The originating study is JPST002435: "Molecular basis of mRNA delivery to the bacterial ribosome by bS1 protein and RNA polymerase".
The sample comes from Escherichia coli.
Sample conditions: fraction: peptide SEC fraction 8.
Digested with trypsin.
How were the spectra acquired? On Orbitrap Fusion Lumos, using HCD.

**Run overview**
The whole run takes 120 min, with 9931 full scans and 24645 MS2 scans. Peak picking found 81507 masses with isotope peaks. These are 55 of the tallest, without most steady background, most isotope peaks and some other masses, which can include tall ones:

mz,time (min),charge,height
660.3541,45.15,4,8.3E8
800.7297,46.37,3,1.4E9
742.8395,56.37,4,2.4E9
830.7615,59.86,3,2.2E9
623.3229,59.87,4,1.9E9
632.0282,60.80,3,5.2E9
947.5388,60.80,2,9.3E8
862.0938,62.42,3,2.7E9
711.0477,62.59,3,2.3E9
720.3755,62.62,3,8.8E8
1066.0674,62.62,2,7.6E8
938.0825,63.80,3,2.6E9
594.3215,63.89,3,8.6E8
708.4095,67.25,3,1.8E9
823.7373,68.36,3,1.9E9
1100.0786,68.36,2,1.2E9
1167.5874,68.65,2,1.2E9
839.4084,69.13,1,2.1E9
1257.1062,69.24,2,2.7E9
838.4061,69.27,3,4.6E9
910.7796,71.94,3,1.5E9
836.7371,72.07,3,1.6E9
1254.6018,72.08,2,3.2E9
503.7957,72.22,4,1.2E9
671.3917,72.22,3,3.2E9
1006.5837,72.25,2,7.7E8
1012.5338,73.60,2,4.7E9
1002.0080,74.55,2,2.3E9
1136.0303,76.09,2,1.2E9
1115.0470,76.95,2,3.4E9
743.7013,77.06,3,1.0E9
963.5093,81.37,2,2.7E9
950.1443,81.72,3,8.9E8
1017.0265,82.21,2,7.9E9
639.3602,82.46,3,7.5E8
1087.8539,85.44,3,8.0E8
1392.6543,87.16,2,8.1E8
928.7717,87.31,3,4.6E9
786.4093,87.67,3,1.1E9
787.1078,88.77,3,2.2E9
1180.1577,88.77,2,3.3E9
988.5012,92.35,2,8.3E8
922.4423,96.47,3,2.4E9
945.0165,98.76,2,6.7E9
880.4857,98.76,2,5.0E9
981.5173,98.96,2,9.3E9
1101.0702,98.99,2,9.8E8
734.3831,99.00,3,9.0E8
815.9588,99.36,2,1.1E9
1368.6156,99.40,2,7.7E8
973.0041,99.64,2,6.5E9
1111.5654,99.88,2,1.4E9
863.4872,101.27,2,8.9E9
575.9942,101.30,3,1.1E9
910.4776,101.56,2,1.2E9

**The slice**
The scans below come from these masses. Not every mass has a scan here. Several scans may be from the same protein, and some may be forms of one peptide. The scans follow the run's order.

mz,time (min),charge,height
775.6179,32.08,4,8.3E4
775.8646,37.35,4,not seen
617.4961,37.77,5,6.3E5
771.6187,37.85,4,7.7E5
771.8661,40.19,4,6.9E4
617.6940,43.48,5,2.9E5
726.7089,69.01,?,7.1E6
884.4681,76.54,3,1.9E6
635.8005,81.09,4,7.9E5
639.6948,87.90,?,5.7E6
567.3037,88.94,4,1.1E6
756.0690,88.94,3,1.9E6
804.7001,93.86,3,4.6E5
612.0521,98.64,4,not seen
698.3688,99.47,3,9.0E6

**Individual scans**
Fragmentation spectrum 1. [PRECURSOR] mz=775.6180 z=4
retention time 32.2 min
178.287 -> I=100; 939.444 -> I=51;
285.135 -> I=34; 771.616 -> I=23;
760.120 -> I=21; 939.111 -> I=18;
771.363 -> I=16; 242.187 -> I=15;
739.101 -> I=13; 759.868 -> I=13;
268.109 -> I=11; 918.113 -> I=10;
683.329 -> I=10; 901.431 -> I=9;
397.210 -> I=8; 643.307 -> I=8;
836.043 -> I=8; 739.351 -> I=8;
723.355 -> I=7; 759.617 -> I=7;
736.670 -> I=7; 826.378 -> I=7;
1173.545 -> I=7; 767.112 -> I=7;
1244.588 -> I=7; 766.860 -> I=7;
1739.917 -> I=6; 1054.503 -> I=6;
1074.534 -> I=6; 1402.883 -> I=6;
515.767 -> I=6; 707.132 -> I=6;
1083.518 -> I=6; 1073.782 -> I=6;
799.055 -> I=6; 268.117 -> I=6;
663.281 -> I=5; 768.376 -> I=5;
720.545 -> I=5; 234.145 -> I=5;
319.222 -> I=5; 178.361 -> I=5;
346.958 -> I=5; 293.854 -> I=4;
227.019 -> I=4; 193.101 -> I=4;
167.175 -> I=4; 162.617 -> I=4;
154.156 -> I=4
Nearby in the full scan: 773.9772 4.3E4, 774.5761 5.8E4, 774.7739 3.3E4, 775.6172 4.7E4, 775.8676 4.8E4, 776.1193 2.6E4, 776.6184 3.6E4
Candidate: FHNGNLPLHENGM[+15.9949]QIHAYNGDEVVYSK (prob. 90%)
Fragment annotation: 234.145 y2; 285.135 b2; 397.210 y3; 515.767 b9(2+); 683.329 b6; 739.351 y13-NH3(2+); 759.617 precursor-CH4SO(4+); 759.868 precursor-CH4SO(4+) isotope; 760.120 precursor-CH4SO(4+) 2nd isotope; 771.363 precursor-NH3(4+); 771.616 precursor-NH3(4+) isotope; 939.111 y25(3+); 939.444 y25(3+) isotope; 1173.545 y10; 1244.588 y11

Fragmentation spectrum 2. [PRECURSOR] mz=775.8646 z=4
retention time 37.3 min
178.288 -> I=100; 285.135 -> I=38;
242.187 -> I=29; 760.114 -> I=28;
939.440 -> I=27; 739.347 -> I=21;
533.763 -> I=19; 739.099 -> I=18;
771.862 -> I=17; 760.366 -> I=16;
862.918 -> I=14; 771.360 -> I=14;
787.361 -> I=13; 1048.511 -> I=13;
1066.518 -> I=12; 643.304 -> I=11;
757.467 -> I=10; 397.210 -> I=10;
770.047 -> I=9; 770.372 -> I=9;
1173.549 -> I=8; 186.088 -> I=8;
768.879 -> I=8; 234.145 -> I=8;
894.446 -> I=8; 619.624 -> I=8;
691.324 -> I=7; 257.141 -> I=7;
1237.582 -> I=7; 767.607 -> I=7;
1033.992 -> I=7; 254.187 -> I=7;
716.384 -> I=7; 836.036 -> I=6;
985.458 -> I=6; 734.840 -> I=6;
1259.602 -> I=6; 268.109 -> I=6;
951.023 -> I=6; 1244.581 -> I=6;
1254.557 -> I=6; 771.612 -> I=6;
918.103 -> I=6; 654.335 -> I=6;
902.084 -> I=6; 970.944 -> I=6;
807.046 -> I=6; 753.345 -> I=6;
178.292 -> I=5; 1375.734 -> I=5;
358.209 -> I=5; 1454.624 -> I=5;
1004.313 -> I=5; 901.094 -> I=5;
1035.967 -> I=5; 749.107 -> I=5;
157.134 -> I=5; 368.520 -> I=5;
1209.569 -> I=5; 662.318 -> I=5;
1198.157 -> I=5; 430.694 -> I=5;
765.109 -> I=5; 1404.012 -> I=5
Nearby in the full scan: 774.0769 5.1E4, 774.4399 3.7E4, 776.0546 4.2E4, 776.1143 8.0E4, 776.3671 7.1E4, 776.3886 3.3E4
Candidate: FHN[+0.9840]GNLPLHENGM[+15.9949]QIHAYNGDEVVYSK (prob. 45%); alternatively FHNGNLPLHEN[+0.9840]GM[+15.9949]QIHAYNGDEVVYSK (prob. 25%); alternatively FHNGN[+0.9840]LPLHENGM[+15.9949]QIHAYNGDEVVYSK (prob. 15%)
Fragment annotation (first sequence): 234.145 y2; 257.141 a2; 285.135 b2; 397.210 y3; 619.624 b16(3+); 643.304 b17(3+); 691.324 y12(2+); 739.099 y26(4+); 739.347 y13-NH3(2+); 771.360 precursor-H2O(4+); 771.612 precursor-NH3(4+); 771.862 precursor-NH3(4+) isotope; 836.036 b22(3+); 894.446 b8; 901.094 y24(3+); 902.084 b24(3+); 939.440 y25(3+); 970.944 y17(2+); 985.458 b26(3+); 1173.549 y10; 1244.581 y11

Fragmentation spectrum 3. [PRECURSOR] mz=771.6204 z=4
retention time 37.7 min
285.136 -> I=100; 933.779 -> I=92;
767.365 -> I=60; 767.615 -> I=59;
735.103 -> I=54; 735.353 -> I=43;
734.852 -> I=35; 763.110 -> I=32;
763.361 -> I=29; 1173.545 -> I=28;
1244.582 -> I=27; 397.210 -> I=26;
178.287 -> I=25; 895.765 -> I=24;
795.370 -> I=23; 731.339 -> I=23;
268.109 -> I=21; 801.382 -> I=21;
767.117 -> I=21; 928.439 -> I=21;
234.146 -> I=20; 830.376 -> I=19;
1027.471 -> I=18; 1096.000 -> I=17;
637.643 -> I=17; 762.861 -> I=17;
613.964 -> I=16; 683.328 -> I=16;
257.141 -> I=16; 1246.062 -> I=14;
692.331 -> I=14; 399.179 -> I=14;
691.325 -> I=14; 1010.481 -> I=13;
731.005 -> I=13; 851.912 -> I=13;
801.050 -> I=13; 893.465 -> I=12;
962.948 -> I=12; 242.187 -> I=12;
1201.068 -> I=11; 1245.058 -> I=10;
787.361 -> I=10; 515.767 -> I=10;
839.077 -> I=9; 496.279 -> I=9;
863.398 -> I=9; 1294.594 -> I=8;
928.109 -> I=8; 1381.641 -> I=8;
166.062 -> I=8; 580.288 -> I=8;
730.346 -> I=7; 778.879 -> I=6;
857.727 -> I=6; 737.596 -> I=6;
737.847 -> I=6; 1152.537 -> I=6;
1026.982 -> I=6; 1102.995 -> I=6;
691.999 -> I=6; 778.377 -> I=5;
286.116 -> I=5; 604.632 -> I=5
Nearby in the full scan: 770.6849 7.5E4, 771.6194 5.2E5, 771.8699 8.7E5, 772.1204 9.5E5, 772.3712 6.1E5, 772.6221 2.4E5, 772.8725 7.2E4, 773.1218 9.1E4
Against scan 1, the neutral mass is about 15.99 Da lighter. Shared peaks include that scan's b2, b6, b9(2+), y2, y3, y10 and y11. Shifted by that mass, divided by the ion's charge: that scan's y25(3+) to 933.779.
Candidate: FHNGNLPLHENGMQIHAYNGDEVVYSK (prob. 99%)
Fragment annotation: 234.146 y2; 257.141 a2; 285.136 b2; 286.116 internal NGN; 397.210 y3; 399.179 b3; 496.279 y4; 515.767 b9(2+); 580.288 b10(2+); 613.964 b16(3+); 637.643 b17(3+); 683.328 b6; 691.325 y12(2+); 691.999 b18(3+); 731.005 y19(3+); 731.339 b13(2+); 734.852 y26(4+); 735.103 y26(4+) isotope; 735.353 y26(4+) 2nd isotope; 763.361 b7-NH3; 767.117 precursor-H2O(4+); 767.365 precursor-NH3(4+); 767.615 precursor-NH3(4+) isotope; 787.361 b21(3+); 795.370 b14(2+); 801.050 y21(3+); 801.382 y21(3+) isotope; 830.376 b22(3+); 851.912 b15(2+); 863.398 b23(3+); 893.465 b8; 895.765 y24(3+); 933.779 y25(3+); 962.948 y17(2+); 1010.481 y9; 1027.471 y18(2+); 1096.000 y19(2+); 1152.537 y20(2+); 1173.545 y10; 1201.068 y21(2+); 1244.582 y11; 1245.058 b22(2+); 1294.594 b23(2+); 1381.641 y12

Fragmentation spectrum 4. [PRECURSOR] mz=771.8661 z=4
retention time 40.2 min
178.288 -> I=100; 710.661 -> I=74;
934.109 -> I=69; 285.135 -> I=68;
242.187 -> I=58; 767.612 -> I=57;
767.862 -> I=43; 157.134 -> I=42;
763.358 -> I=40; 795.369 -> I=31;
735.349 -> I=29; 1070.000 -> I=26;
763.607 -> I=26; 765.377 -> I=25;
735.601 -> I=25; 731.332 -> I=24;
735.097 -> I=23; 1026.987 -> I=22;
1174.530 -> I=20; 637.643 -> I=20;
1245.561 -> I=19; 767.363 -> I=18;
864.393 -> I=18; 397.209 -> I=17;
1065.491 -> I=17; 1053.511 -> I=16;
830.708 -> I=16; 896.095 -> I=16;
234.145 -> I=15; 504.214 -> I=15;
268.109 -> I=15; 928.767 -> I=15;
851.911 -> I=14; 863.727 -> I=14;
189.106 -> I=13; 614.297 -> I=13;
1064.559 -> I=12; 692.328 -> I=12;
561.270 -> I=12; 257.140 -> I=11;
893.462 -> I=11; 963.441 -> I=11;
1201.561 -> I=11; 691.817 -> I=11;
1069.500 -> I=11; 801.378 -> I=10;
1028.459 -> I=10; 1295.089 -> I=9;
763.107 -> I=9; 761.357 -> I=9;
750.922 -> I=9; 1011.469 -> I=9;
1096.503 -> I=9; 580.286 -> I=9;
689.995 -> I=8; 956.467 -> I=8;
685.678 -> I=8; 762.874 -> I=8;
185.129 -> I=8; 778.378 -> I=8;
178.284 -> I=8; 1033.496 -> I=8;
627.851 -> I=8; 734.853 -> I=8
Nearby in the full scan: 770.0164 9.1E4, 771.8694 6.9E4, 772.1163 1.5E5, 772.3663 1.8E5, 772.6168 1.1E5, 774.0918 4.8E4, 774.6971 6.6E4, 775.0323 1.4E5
Against scan 3, this peptide measures about 0.98 Da heavier. Shared peaks include scan 3's b2, b8, b10(2+), b14(2+), b15(2+), b17(3+), y2 and y3. Shifted by that mass, divided by the ion's charge: that scan's b22(3+) to 830.708, b23(2+) to 1295.089, b23(3+) to 863.727, y9 to 1011.469, y10 to 1174.530.
Candidate: FHNGNLPLHENGMQIHAYN[+0.9840]GDEVVYSK (prob. 85%)
Fragment annotation: 234.145 y2; 257.140 a2; 285.135 b2; 397.209 y3; 580.286 b10(2+); 637.643 b17(3+); 691.817 y12(2+); 735.097 y26(4+); 735.349 y26(4+) isotope; 735.601 y26(4+) 2nd isotope; 763.358 b7-NH3; 767.363 precursor-H2O(4+); 767.612 precursor-NH3(4+); 767.862 precursor-NH3(4+) isotope; 795.369 b14(2+); 801.378 y21(3+); 830.708 b22(3+); 851.911 b15(2+); 863.727 b23(3+); 893.462 b8; 896.095 y24(3+); 934.109 y25(3+); 963.441 y17(2+); 1011.469 y9; 1096.503 y19(2+); 1174.530 y10; 1201.561 y21(2+); 1245.561 y11; 1295.089 b23(2+)

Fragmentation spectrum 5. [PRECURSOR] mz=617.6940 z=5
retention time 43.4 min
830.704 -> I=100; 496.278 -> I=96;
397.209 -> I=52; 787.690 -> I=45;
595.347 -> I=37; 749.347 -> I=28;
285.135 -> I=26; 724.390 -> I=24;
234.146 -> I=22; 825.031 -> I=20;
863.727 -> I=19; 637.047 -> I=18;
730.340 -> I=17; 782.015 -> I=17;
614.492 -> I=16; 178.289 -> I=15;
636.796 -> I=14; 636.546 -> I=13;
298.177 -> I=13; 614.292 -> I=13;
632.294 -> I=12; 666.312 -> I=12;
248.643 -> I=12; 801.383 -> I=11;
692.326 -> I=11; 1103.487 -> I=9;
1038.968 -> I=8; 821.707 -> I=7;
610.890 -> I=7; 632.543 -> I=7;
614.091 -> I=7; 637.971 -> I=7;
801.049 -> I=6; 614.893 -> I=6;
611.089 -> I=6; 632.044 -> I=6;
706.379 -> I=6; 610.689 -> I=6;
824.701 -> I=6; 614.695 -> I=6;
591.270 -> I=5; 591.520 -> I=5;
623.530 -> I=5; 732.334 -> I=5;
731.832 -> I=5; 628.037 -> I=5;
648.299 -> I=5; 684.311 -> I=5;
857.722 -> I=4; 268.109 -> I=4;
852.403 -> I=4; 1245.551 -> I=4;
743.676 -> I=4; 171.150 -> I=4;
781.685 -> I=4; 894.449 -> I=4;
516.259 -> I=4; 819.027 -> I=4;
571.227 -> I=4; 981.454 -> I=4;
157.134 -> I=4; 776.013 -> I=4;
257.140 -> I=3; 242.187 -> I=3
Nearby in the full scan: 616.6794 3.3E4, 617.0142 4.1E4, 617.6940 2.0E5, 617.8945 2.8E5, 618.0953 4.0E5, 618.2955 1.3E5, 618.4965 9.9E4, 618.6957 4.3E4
Same neutral mass as scan 4, in a different charge state, but 3 min later. A modification may sit on another residue here, which would move the fragments between the two sites. Recurring here: scan 4's b2, b22(3+), b23(3+), y2 and y3.
Candidate: FHN[+0.9840]GNLPLHENGMQIHAYNGDEVVYSK (prob. 70%); alternatively FHNGN[+0.9840]LPLHENGMQIHAYNGDEVVYSK (prob. 30%)
Fragment annotation (first sequence): 234.146 y2; 248.643 y4(2+); 257.140 a2; 285.135 b2; 298.177 y5(2+); 397.209 y3; 496.278 y4; 516.259 b9(2+); 571.227 b5; 595.347 y5; 614.091 precursor-H2O(5+); 614.292 b16(3+); 637.971 b17(3+); 666.312 b12(2+); 684.311 b6; 692.326 b18(3+); 706.379 y6-H2O; 724.390 y6; 730.340 b19(3+); 731.832 b13(2+); 732.334 b13(2+) isotope; 749.347 b20(3+); 787.690 b21(3+); 801.049 y21(3+); 801.383 y21(3+) isotope; 830.704 b22(3+); 852.403 b15(2+); 863.727 b23(3+); 894.449 b8; 1245.551 b22(2+)

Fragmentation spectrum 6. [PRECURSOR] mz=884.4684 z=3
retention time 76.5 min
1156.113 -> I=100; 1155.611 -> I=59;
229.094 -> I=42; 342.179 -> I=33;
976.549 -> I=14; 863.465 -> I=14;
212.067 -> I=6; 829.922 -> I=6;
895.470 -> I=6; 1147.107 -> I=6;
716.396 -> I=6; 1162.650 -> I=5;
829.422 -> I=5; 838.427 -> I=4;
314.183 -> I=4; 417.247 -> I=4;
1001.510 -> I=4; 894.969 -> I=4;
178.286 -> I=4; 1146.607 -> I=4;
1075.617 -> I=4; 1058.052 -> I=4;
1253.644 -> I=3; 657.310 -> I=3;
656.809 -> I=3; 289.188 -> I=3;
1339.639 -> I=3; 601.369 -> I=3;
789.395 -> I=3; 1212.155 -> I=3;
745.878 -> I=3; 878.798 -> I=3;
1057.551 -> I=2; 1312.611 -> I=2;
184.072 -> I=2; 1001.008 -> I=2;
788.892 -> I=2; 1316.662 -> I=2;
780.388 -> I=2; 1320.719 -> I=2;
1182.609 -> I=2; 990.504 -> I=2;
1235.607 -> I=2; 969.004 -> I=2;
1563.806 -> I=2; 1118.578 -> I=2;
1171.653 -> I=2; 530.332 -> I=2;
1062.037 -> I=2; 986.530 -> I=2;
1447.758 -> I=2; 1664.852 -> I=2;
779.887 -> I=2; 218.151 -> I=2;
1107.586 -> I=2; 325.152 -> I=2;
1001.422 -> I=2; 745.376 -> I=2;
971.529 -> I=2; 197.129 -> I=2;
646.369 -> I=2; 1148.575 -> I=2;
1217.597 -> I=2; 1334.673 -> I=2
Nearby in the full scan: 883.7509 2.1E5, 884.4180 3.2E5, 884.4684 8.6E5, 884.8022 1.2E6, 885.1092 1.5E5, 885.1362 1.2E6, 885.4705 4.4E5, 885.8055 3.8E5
Candidate: NNIPVIAQHTGADSASVIFDAIQAAK (prob. 99%)
Fragment annotation: 197.129 internal PV; 212.067 b2-NH3; 218.151 y2; 229.094 b2; 289.188 y3; 314.183 a3; 325.152 b3-NH3; 342.179 b3; 417.247 y4; 530.332 y5; 601.369 y6; 646.369 internal PVIAQH; 716.396 y7; 745.376 b15(2+); 745.878 b15(2+) isotope; 779.887 b16-H2O(2+); 780.388 b16-H2O(2+) isotope; 788.892 b16(2+); 789.395 b16(2+) isotope; 829.422 b17-H2O(2+); 829.922 b17-H2O(2+) isotope; 838.427 b17(2+); 863.465 y8; 878.798 precursor-NH3(3+); 894.969 b18(2+); 895.470 b18(2+) isotope; 976.549 y9; 1001.008 y20(2+); 1001.510 y20(2+) isotope; 1057.551 y21(2+); 1058.052 y21(2+) isotope; 1075.617 y10; 1146.607 y23-H2O(2+); 1147.107 y23-NH3(2+); 1155.611 y23(2+); 1156.113 y23(2+) isotope; 1162.650 y11; 1212.155 y24(2+); 1320.719 y13; 1563.806 y16; 1664.852 y17

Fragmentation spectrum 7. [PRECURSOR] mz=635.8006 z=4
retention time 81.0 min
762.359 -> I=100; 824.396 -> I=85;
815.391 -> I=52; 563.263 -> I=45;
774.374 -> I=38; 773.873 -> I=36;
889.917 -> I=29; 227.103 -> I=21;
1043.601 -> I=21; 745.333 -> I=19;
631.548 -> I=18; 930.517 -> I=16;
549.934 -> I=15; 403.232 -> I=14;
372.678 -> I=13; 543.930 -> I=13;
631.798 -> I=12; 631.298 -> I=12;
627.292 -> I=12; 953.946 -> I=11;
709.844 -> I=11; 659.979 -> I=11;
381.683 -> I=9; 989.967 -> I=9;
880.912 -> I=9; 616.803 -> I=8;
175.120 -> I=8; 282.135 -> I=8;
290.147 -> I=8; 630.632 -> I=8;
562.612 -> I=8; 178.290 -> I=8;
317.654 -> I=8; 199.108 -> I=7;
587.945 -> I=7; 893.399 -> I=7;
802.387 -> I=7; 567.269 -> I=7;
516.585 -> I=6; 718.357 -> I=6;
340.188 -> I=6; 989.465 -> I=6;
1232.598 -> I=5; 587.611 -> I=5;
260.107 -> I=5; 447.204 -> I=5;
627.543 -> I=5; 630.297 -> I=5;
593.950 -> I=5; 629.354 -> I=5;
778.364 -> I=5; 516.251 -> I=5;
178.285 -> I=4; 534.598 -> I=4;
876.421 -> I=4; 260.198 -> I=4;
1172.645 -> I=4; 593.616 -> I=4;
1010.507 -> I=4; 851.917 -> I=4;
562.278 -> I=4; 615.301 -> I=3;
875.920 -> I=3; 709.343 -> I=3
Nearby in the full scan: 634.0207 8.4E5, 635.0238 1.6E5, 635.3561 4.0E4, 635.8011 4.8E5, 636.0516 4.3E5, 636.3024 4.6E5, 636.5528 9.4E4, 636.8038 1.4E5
Candidate: KEIDEYFAHVWQTMQAC[+57.0215]IDR (prob. 99%)
Fragment annotation: 175.120 y1; 260.107 internal MQ; 282.135 y4(2+); 290.147 y2; 317.654 y5(2+); 372.678 y6-H2O(2+); 381.683 y6(2+); 403.232 y3; 447.204 y7(2+); 516.251 b12(3+); 516.585 b12(3+) isotope; 549.934 b13(3+); 563.263 y4; 567.269 b9(2+); 593.616 b14(3+); 593.950 b14(3+) isotope; 615.301 b5; 616.803 b10(2+); 631.298 precursor-H2O(4+); 631.548 precursor-NH3(4+); 631.798 precursor-NH3(4+) isotope; 659.979 b16(3+); 709.844 b11(2+); 745.333 y6-NH3; 762.359 y6; 773.873 b12(2+); 774.374 b12(2+) isotope; 778.364 b6; 815.391 b13-H2O(2+); 824.396 b13(2+); 880.912 b14-H2O(2+); 889.917 b14(2+); 893.399 y7; 953.946 b15(2+); 989.465 b16(2+); 989.967 b16(2+) isotope; 1232.598 b10

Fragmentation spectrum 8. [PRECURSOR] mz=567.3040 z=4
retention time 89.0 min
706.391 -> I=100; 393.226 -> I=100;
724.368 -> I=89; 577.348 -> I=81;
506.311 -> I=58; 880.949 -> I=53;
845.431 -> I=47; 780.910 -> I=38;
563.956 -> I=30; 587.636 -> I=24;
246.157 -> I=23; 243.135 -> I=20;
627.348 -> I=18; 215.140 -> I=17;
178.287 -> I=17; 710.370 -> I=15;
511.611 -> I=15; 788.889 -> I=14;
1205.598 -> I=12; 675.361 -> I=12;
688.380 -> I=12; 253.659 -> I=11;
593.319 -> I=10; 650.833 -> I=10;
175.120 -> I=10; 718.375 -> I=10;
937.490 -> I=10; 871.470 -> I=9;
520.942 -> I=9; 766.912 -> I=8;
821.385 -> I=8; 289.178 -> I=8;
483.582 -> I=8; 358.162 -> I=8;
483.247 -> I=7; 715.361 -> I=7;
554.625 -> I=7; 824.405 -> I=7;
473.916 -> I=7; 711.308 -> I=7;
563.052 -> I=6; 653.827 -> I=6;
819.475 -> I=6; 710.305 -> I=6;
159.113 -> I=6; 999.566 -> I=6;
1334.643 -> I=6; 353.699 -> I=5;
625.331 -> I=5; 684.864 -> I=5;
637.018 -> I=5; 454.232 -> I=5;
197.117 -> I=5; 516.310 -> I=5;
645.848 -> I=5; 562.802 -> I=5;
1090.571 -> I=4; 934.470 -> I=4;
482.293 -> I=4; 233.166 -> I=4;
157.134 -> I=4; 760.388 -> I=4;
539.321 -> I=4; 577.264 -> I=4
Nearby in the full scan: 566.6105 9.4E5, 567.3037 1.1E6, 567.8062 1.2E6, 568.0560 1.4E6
Candidate: IEDLRPFKADDFIEALFAR (prob. 99%)
Fragment annotation: 175.120 y1; 197.117 y3(2+); 215.140 a2; 243.135 b2; 246.157 y2; 253.659 y4(2+); 289.178 y5(2+); 353.699 y6(2+); 358.162 b3; 393.226 y3; 483.247 b12(3+); 483.582 b12(3+) isotope; 506.311 y4; 520.942 b13(3+); 562.802 precursor-H2O(4+); 563.052 precursor-NH3(4+); 563.956 b14(3+); 577.348 y5; 587.636 b15(3+); 593.319 b10(2+); 625.331 b16(3+); 627.348 b5; 637.018 y16(3+); 650.833 b11(2+); 675.361 y17(3+); 688.380 y6-H2O; 706.391 y6; 715.361 b12-H2O(2+); 718.375 y18(3+); 724.368 b12(2+); 780.910 b13(2+); 819.475 y7; 845.431 b14(2+); 871.470 b7; 880.949 b15(2+); 937.490 b16(2+); 999.566 b8

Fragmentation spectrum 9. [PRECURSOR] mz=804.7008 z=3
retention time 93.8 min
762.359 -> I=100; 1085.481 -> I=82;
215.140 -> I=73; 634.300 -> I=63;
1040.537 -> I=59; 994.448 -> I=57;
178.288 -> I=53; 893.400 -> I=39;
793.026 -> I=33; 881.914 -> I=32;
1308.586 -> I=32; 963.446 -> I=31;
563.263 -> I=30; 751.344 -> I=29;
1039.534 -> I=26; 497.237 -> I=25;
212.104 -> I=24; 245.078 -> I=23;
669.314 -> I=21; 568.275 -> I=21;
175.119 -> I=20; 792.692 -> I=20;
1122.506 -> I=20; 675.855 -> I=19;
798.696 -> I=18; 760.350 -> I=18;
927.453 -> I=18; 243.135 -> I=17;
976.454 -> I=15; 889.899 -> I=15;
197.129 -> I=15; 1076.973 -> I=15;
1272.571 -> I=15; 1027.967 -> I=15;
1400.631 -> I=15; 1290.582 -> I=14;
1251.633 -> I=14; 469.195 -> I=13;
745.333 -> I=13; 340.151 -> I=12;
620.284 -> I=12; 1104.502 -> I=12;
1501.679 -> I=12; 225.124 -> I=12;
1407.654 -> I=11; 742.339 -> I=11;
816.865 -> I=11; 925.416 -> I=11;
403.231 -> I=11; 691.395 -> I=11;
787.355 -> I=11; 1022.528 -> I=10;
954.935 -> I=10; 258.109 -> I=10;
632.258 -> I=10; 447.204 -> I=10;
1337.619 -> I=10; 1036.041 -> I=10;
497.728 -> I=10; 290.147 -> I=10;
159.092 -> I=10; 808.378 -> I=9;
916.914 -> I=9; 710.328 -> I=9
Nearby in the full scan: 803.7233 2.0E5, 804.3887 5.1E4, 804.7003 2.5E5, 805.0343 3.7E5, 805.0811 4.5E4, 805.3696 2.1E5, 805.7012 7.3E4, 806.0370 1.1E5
Relative to scan 7, this peptide measures about 128.09 Da lighter. Recurring here: scan 7's y1, y2, y3, y4, y6, y7 and y7(2+). Shifted by that mass, divided by the ion's charge: scan 7's b10 to 1104.502 (b9 here), b13(2+) to 760.350 (b12(2+) here), b15(2+) to 889.899 (b14(2+) here), b16(2+) to 925.416 (b15(2+) here).
Candidate: EIDEYFAHVWQTMQAC[+57.0215]IDR (prob. 99%)
Fragment annotation: 159.092 imm. W; 175.119 y1; 215.140 a2; 225.124 b2-H2O; 243.135 b2; 245.078 internal DE; 290.147 y2; 340.151 b3-H2O; 403.231 y3; 447.204 y7(2+); 469.195 b4-H2O; 497.728 y8(2+); 563.263 y4; 632.258 b5-H2O; 634.300 y5; 745.333 y6-NH3; 751.344 b12-H2O(2+); 760.350 b12(2+); 762.359 y6; 798.696 precursor-H2O(3+); 808.378 y13(2+); 816.865 b13-H2O(2+); 881.914 y14(2+); 889.899 b14(2+); 893.400 y7; 925.416 b15(2+); 954.935 y15-NH3(2+); 963.446 y15(2+); 994.448 y8; 1027.967 y16(2+); 1076.973 y17-NH3(2+); 1085.481 y17(2+); 1104.502 b9; 1122.506 y9; 1272.571 b10-H2O; 1290.582 b10; 1308.586 y10; 1400.631 b11-H2O; 1407.654 y11; 1501.679 b12-H2O

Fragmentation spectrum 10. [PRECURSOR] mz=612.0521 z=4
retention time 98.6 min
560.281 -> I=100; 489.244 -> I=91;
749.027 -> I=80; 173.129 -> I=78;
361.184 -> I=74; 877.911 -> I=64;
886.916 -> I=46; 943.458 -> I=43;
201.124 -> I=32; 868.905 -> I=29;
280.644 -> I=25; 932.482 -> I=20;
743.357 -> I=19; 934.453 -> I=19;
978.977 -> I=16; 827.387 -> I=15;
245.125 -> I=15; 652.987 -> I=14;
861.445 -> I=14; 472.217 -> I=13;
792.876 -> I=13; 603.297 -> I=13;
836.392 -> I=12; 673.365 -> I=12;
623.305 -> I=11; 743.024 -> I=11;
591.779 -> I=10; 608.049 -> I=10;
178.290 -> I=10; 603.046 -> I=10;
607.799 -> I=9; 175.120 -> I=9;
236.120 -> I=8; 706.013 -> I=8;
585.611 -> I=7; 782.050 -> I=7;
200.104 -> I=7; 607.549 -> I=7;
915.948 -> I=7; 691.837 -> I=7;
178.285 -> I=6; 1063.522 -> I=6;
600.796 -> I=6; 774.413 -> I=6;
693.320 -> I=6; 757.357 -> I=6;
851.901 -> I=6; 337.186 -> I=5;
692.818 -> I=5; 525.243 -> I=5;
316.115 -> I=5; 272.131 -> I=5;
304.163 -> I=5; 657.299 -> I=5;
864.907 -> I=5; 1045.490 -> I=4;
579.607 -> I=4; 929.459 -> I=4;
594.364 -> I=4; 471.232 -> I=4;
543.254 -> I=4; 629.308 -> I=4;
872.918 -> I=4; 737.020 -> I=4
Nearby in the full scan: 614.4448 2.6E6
Candidate: TVEDAVKEMLEHMASTLAQGER (prob. 99%)
Fragment annotation: 173.129 a2; 175.120 y1; 200.104 internal AQ; 201.124 b2; 236.120 y4-H2O(2+); 245.125 y4(2+); 272.131 y5-NH3(2+); 280.644 y5(2+); 304.163 y2; 316.115 internal EDA; 337.186 y6(2+); 361.184 y3; 471.232 y4-H2O; 472.217 y4-NH3; 489.244 y4; 543.254 y5-NH3; 560.281 y5; 600.796 y11(2+); 607.549 precursor-H2O(4+); 607.799 precursor-NH3(4+); 608.049 precursor-NH3(4+) isotope; 623.305 b11(2+); 629.308 b17(3+); 652.987 b18(3+); 673.365 y6; 691.837 b12(2+); 706.013 y19(3+); 749.027 y20(3+); 757.357 b13(2+); 774.413 y7; 782.050 y21(3+); 792.876 b14(2+); 827.387 b15-H2O(2+); 836.392 b15(2+); 851.901 y15(2+); 861.445 y8; 877.911 b16-H2O(2+); 886.916 b16(2+); 915.948 y16(2+); 932.482 y9; 934.453 b17-H2O(2+); 943.458 b17(2+); 978.977 b18(2+); 1063.522 y10

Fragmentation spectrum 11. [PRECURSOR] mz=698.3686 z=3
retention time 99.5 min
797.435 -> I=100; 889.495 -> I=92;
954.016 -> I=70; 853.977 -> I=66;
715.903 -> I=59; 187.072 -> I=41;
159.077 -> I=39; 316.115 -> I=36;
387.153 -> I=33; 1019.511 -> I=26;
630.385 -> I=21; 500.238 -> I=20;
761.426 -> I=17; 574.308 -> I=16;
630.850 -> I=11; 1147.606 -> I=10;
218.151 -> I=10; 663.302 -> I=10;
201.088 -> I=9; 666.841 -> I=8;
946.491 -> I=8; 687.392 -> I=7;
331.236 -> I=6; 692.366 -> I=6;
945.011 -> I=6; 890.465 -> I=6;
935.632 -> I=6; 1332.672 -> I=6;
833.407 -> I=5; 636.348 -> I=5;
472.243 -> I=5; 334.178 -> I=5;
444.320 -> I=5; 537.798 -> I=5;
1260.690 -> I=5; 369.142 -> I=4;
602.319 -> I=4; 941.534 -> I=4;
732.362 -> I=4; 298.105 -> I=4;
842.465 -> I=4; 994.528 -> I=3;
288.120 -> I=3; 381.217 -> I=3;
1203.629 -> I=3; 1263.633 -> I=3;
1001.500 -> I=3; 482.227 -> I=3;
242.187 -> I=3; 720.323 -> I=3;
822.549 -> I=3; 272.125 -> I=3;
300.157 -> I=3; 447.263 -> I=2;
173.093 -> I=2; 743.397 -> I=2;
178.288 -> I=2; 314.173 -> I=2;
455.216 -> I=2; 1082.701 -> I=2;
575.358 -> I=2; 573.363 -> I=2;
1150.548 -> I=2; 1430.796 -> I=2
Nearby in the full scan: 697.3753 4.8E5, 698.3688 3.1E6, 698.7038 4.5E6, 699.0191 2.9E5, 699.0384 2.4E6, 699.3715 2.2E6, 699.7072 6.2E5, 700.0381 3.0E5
Candidate: DAEALYGLLKEEMGEILAK (prob. 99%)
Fragment annotation: 159.077 a2; 173.093 internal AE-CO; 187.072 b2; 201.088 internal AE; 218.151 y2; 242.187 internal LK; 272.125 internal AEA; 288.120 a3; 298.105 b3-H2O; 300.157 internal GEI; 314.173 internal EAL; 316.115 b3; 331.236 y3; 334.178 internal LYG; 369.142 b4-H2O; 381.217 y7(2+); 387.153 b4; 444.320 y4; 447.263 internal LYGL; 472.243 a5; 482.227 b5-H2O; 500.238 b5; 537.798 b10(2+); 573.363 y5; 574.308 y10(2+); 602.319 b11(2+); 630.385 y6; 630.850 y11(2+); 636.348 y17(3+); 663.302 b6; 666.841 b12(2+); 687.392 y12(2+); 692.366 precursor-H2O(3+); 715.903 y13(2+); 720.323 b7; 732.362 b13(2+); 761.426 y7; 797.435 y14(2+); 833.407 b8; 853.977 y15(2+); 889.495 y16(2+); 890.465 y8; 945.011 y17-H2O(2+); 946.491 b9; 954.016 y17(2+); 1001.500 y9-H2O; 1019.511 y9; 1147.606 y10; 1203.629 b11; 1260.690 y11; 1332.672 b12; 1430.796 y13

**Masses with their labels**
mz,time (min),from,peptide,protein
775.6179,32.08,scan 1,FHNGNLPLHENGM[+15.9949]QIHAYNGDEVVYSK,sdaA
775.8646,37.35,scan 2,FHN[+0.9840]GNLPLHENGM[+15.9949]QIHAYNGDEVVYSK (site uncertain),sdaA
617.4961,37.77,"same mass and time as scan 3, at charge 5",FHNGNLPLHENGMQIHAYNGDEVVYSK,sdaA
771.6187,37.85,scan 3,FHNGNLPLHENGMQIHAYNGDEVVYSK,sdaA
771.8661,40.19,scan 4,FHNGNLPLHENGMQIHAYN[+0.9840]GDEVVYSK,sdaA
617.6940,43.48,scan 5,FHN[+0.9840]GNLPLHENGMQIHAYNGDEVVYSK (site uncertain),sdaA
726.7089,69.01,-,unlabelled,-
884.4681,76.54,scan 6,NNIPVIAQHTGADSASVIFDAIQAAK,ftsY
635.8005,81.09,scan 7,KEIDEYFAHVWQTMQAC[+57.0215]IDR,sdaA
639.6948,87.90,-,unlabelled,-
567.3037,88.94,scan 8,IEDLRPFKADDFIEALFAR,ftsY
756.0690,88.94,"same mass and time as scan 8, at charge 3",IEDLRPFKADDFIEALFAR,ftsY
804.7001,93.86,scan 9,EIDEYFAHVWQTMQAC[+57.0215]IDR,sdaA
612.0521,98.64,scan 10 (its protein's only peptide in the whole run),TVEDAVKEMLEHMASTLAQGER,ihfB (rests on one peptide)
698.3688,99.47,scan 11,DAEALYGLLKEEMGEILAK,ftsY

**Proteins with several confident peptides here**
- Scans 1, 2, 3, 4, 5, 7 and 9: 3 peptides of L-serine dehydratase 1 (sdaA, P16095). These scans cover residues 115-141 and 203-222 of its 454 residues.
- Scans 6, 8 and 11: 3 peptides of Signal recognition particle receptor FtsY (ftsY, P10121). These scans cover residues 263-281, 347-372 and 477-495 of its 497 residues.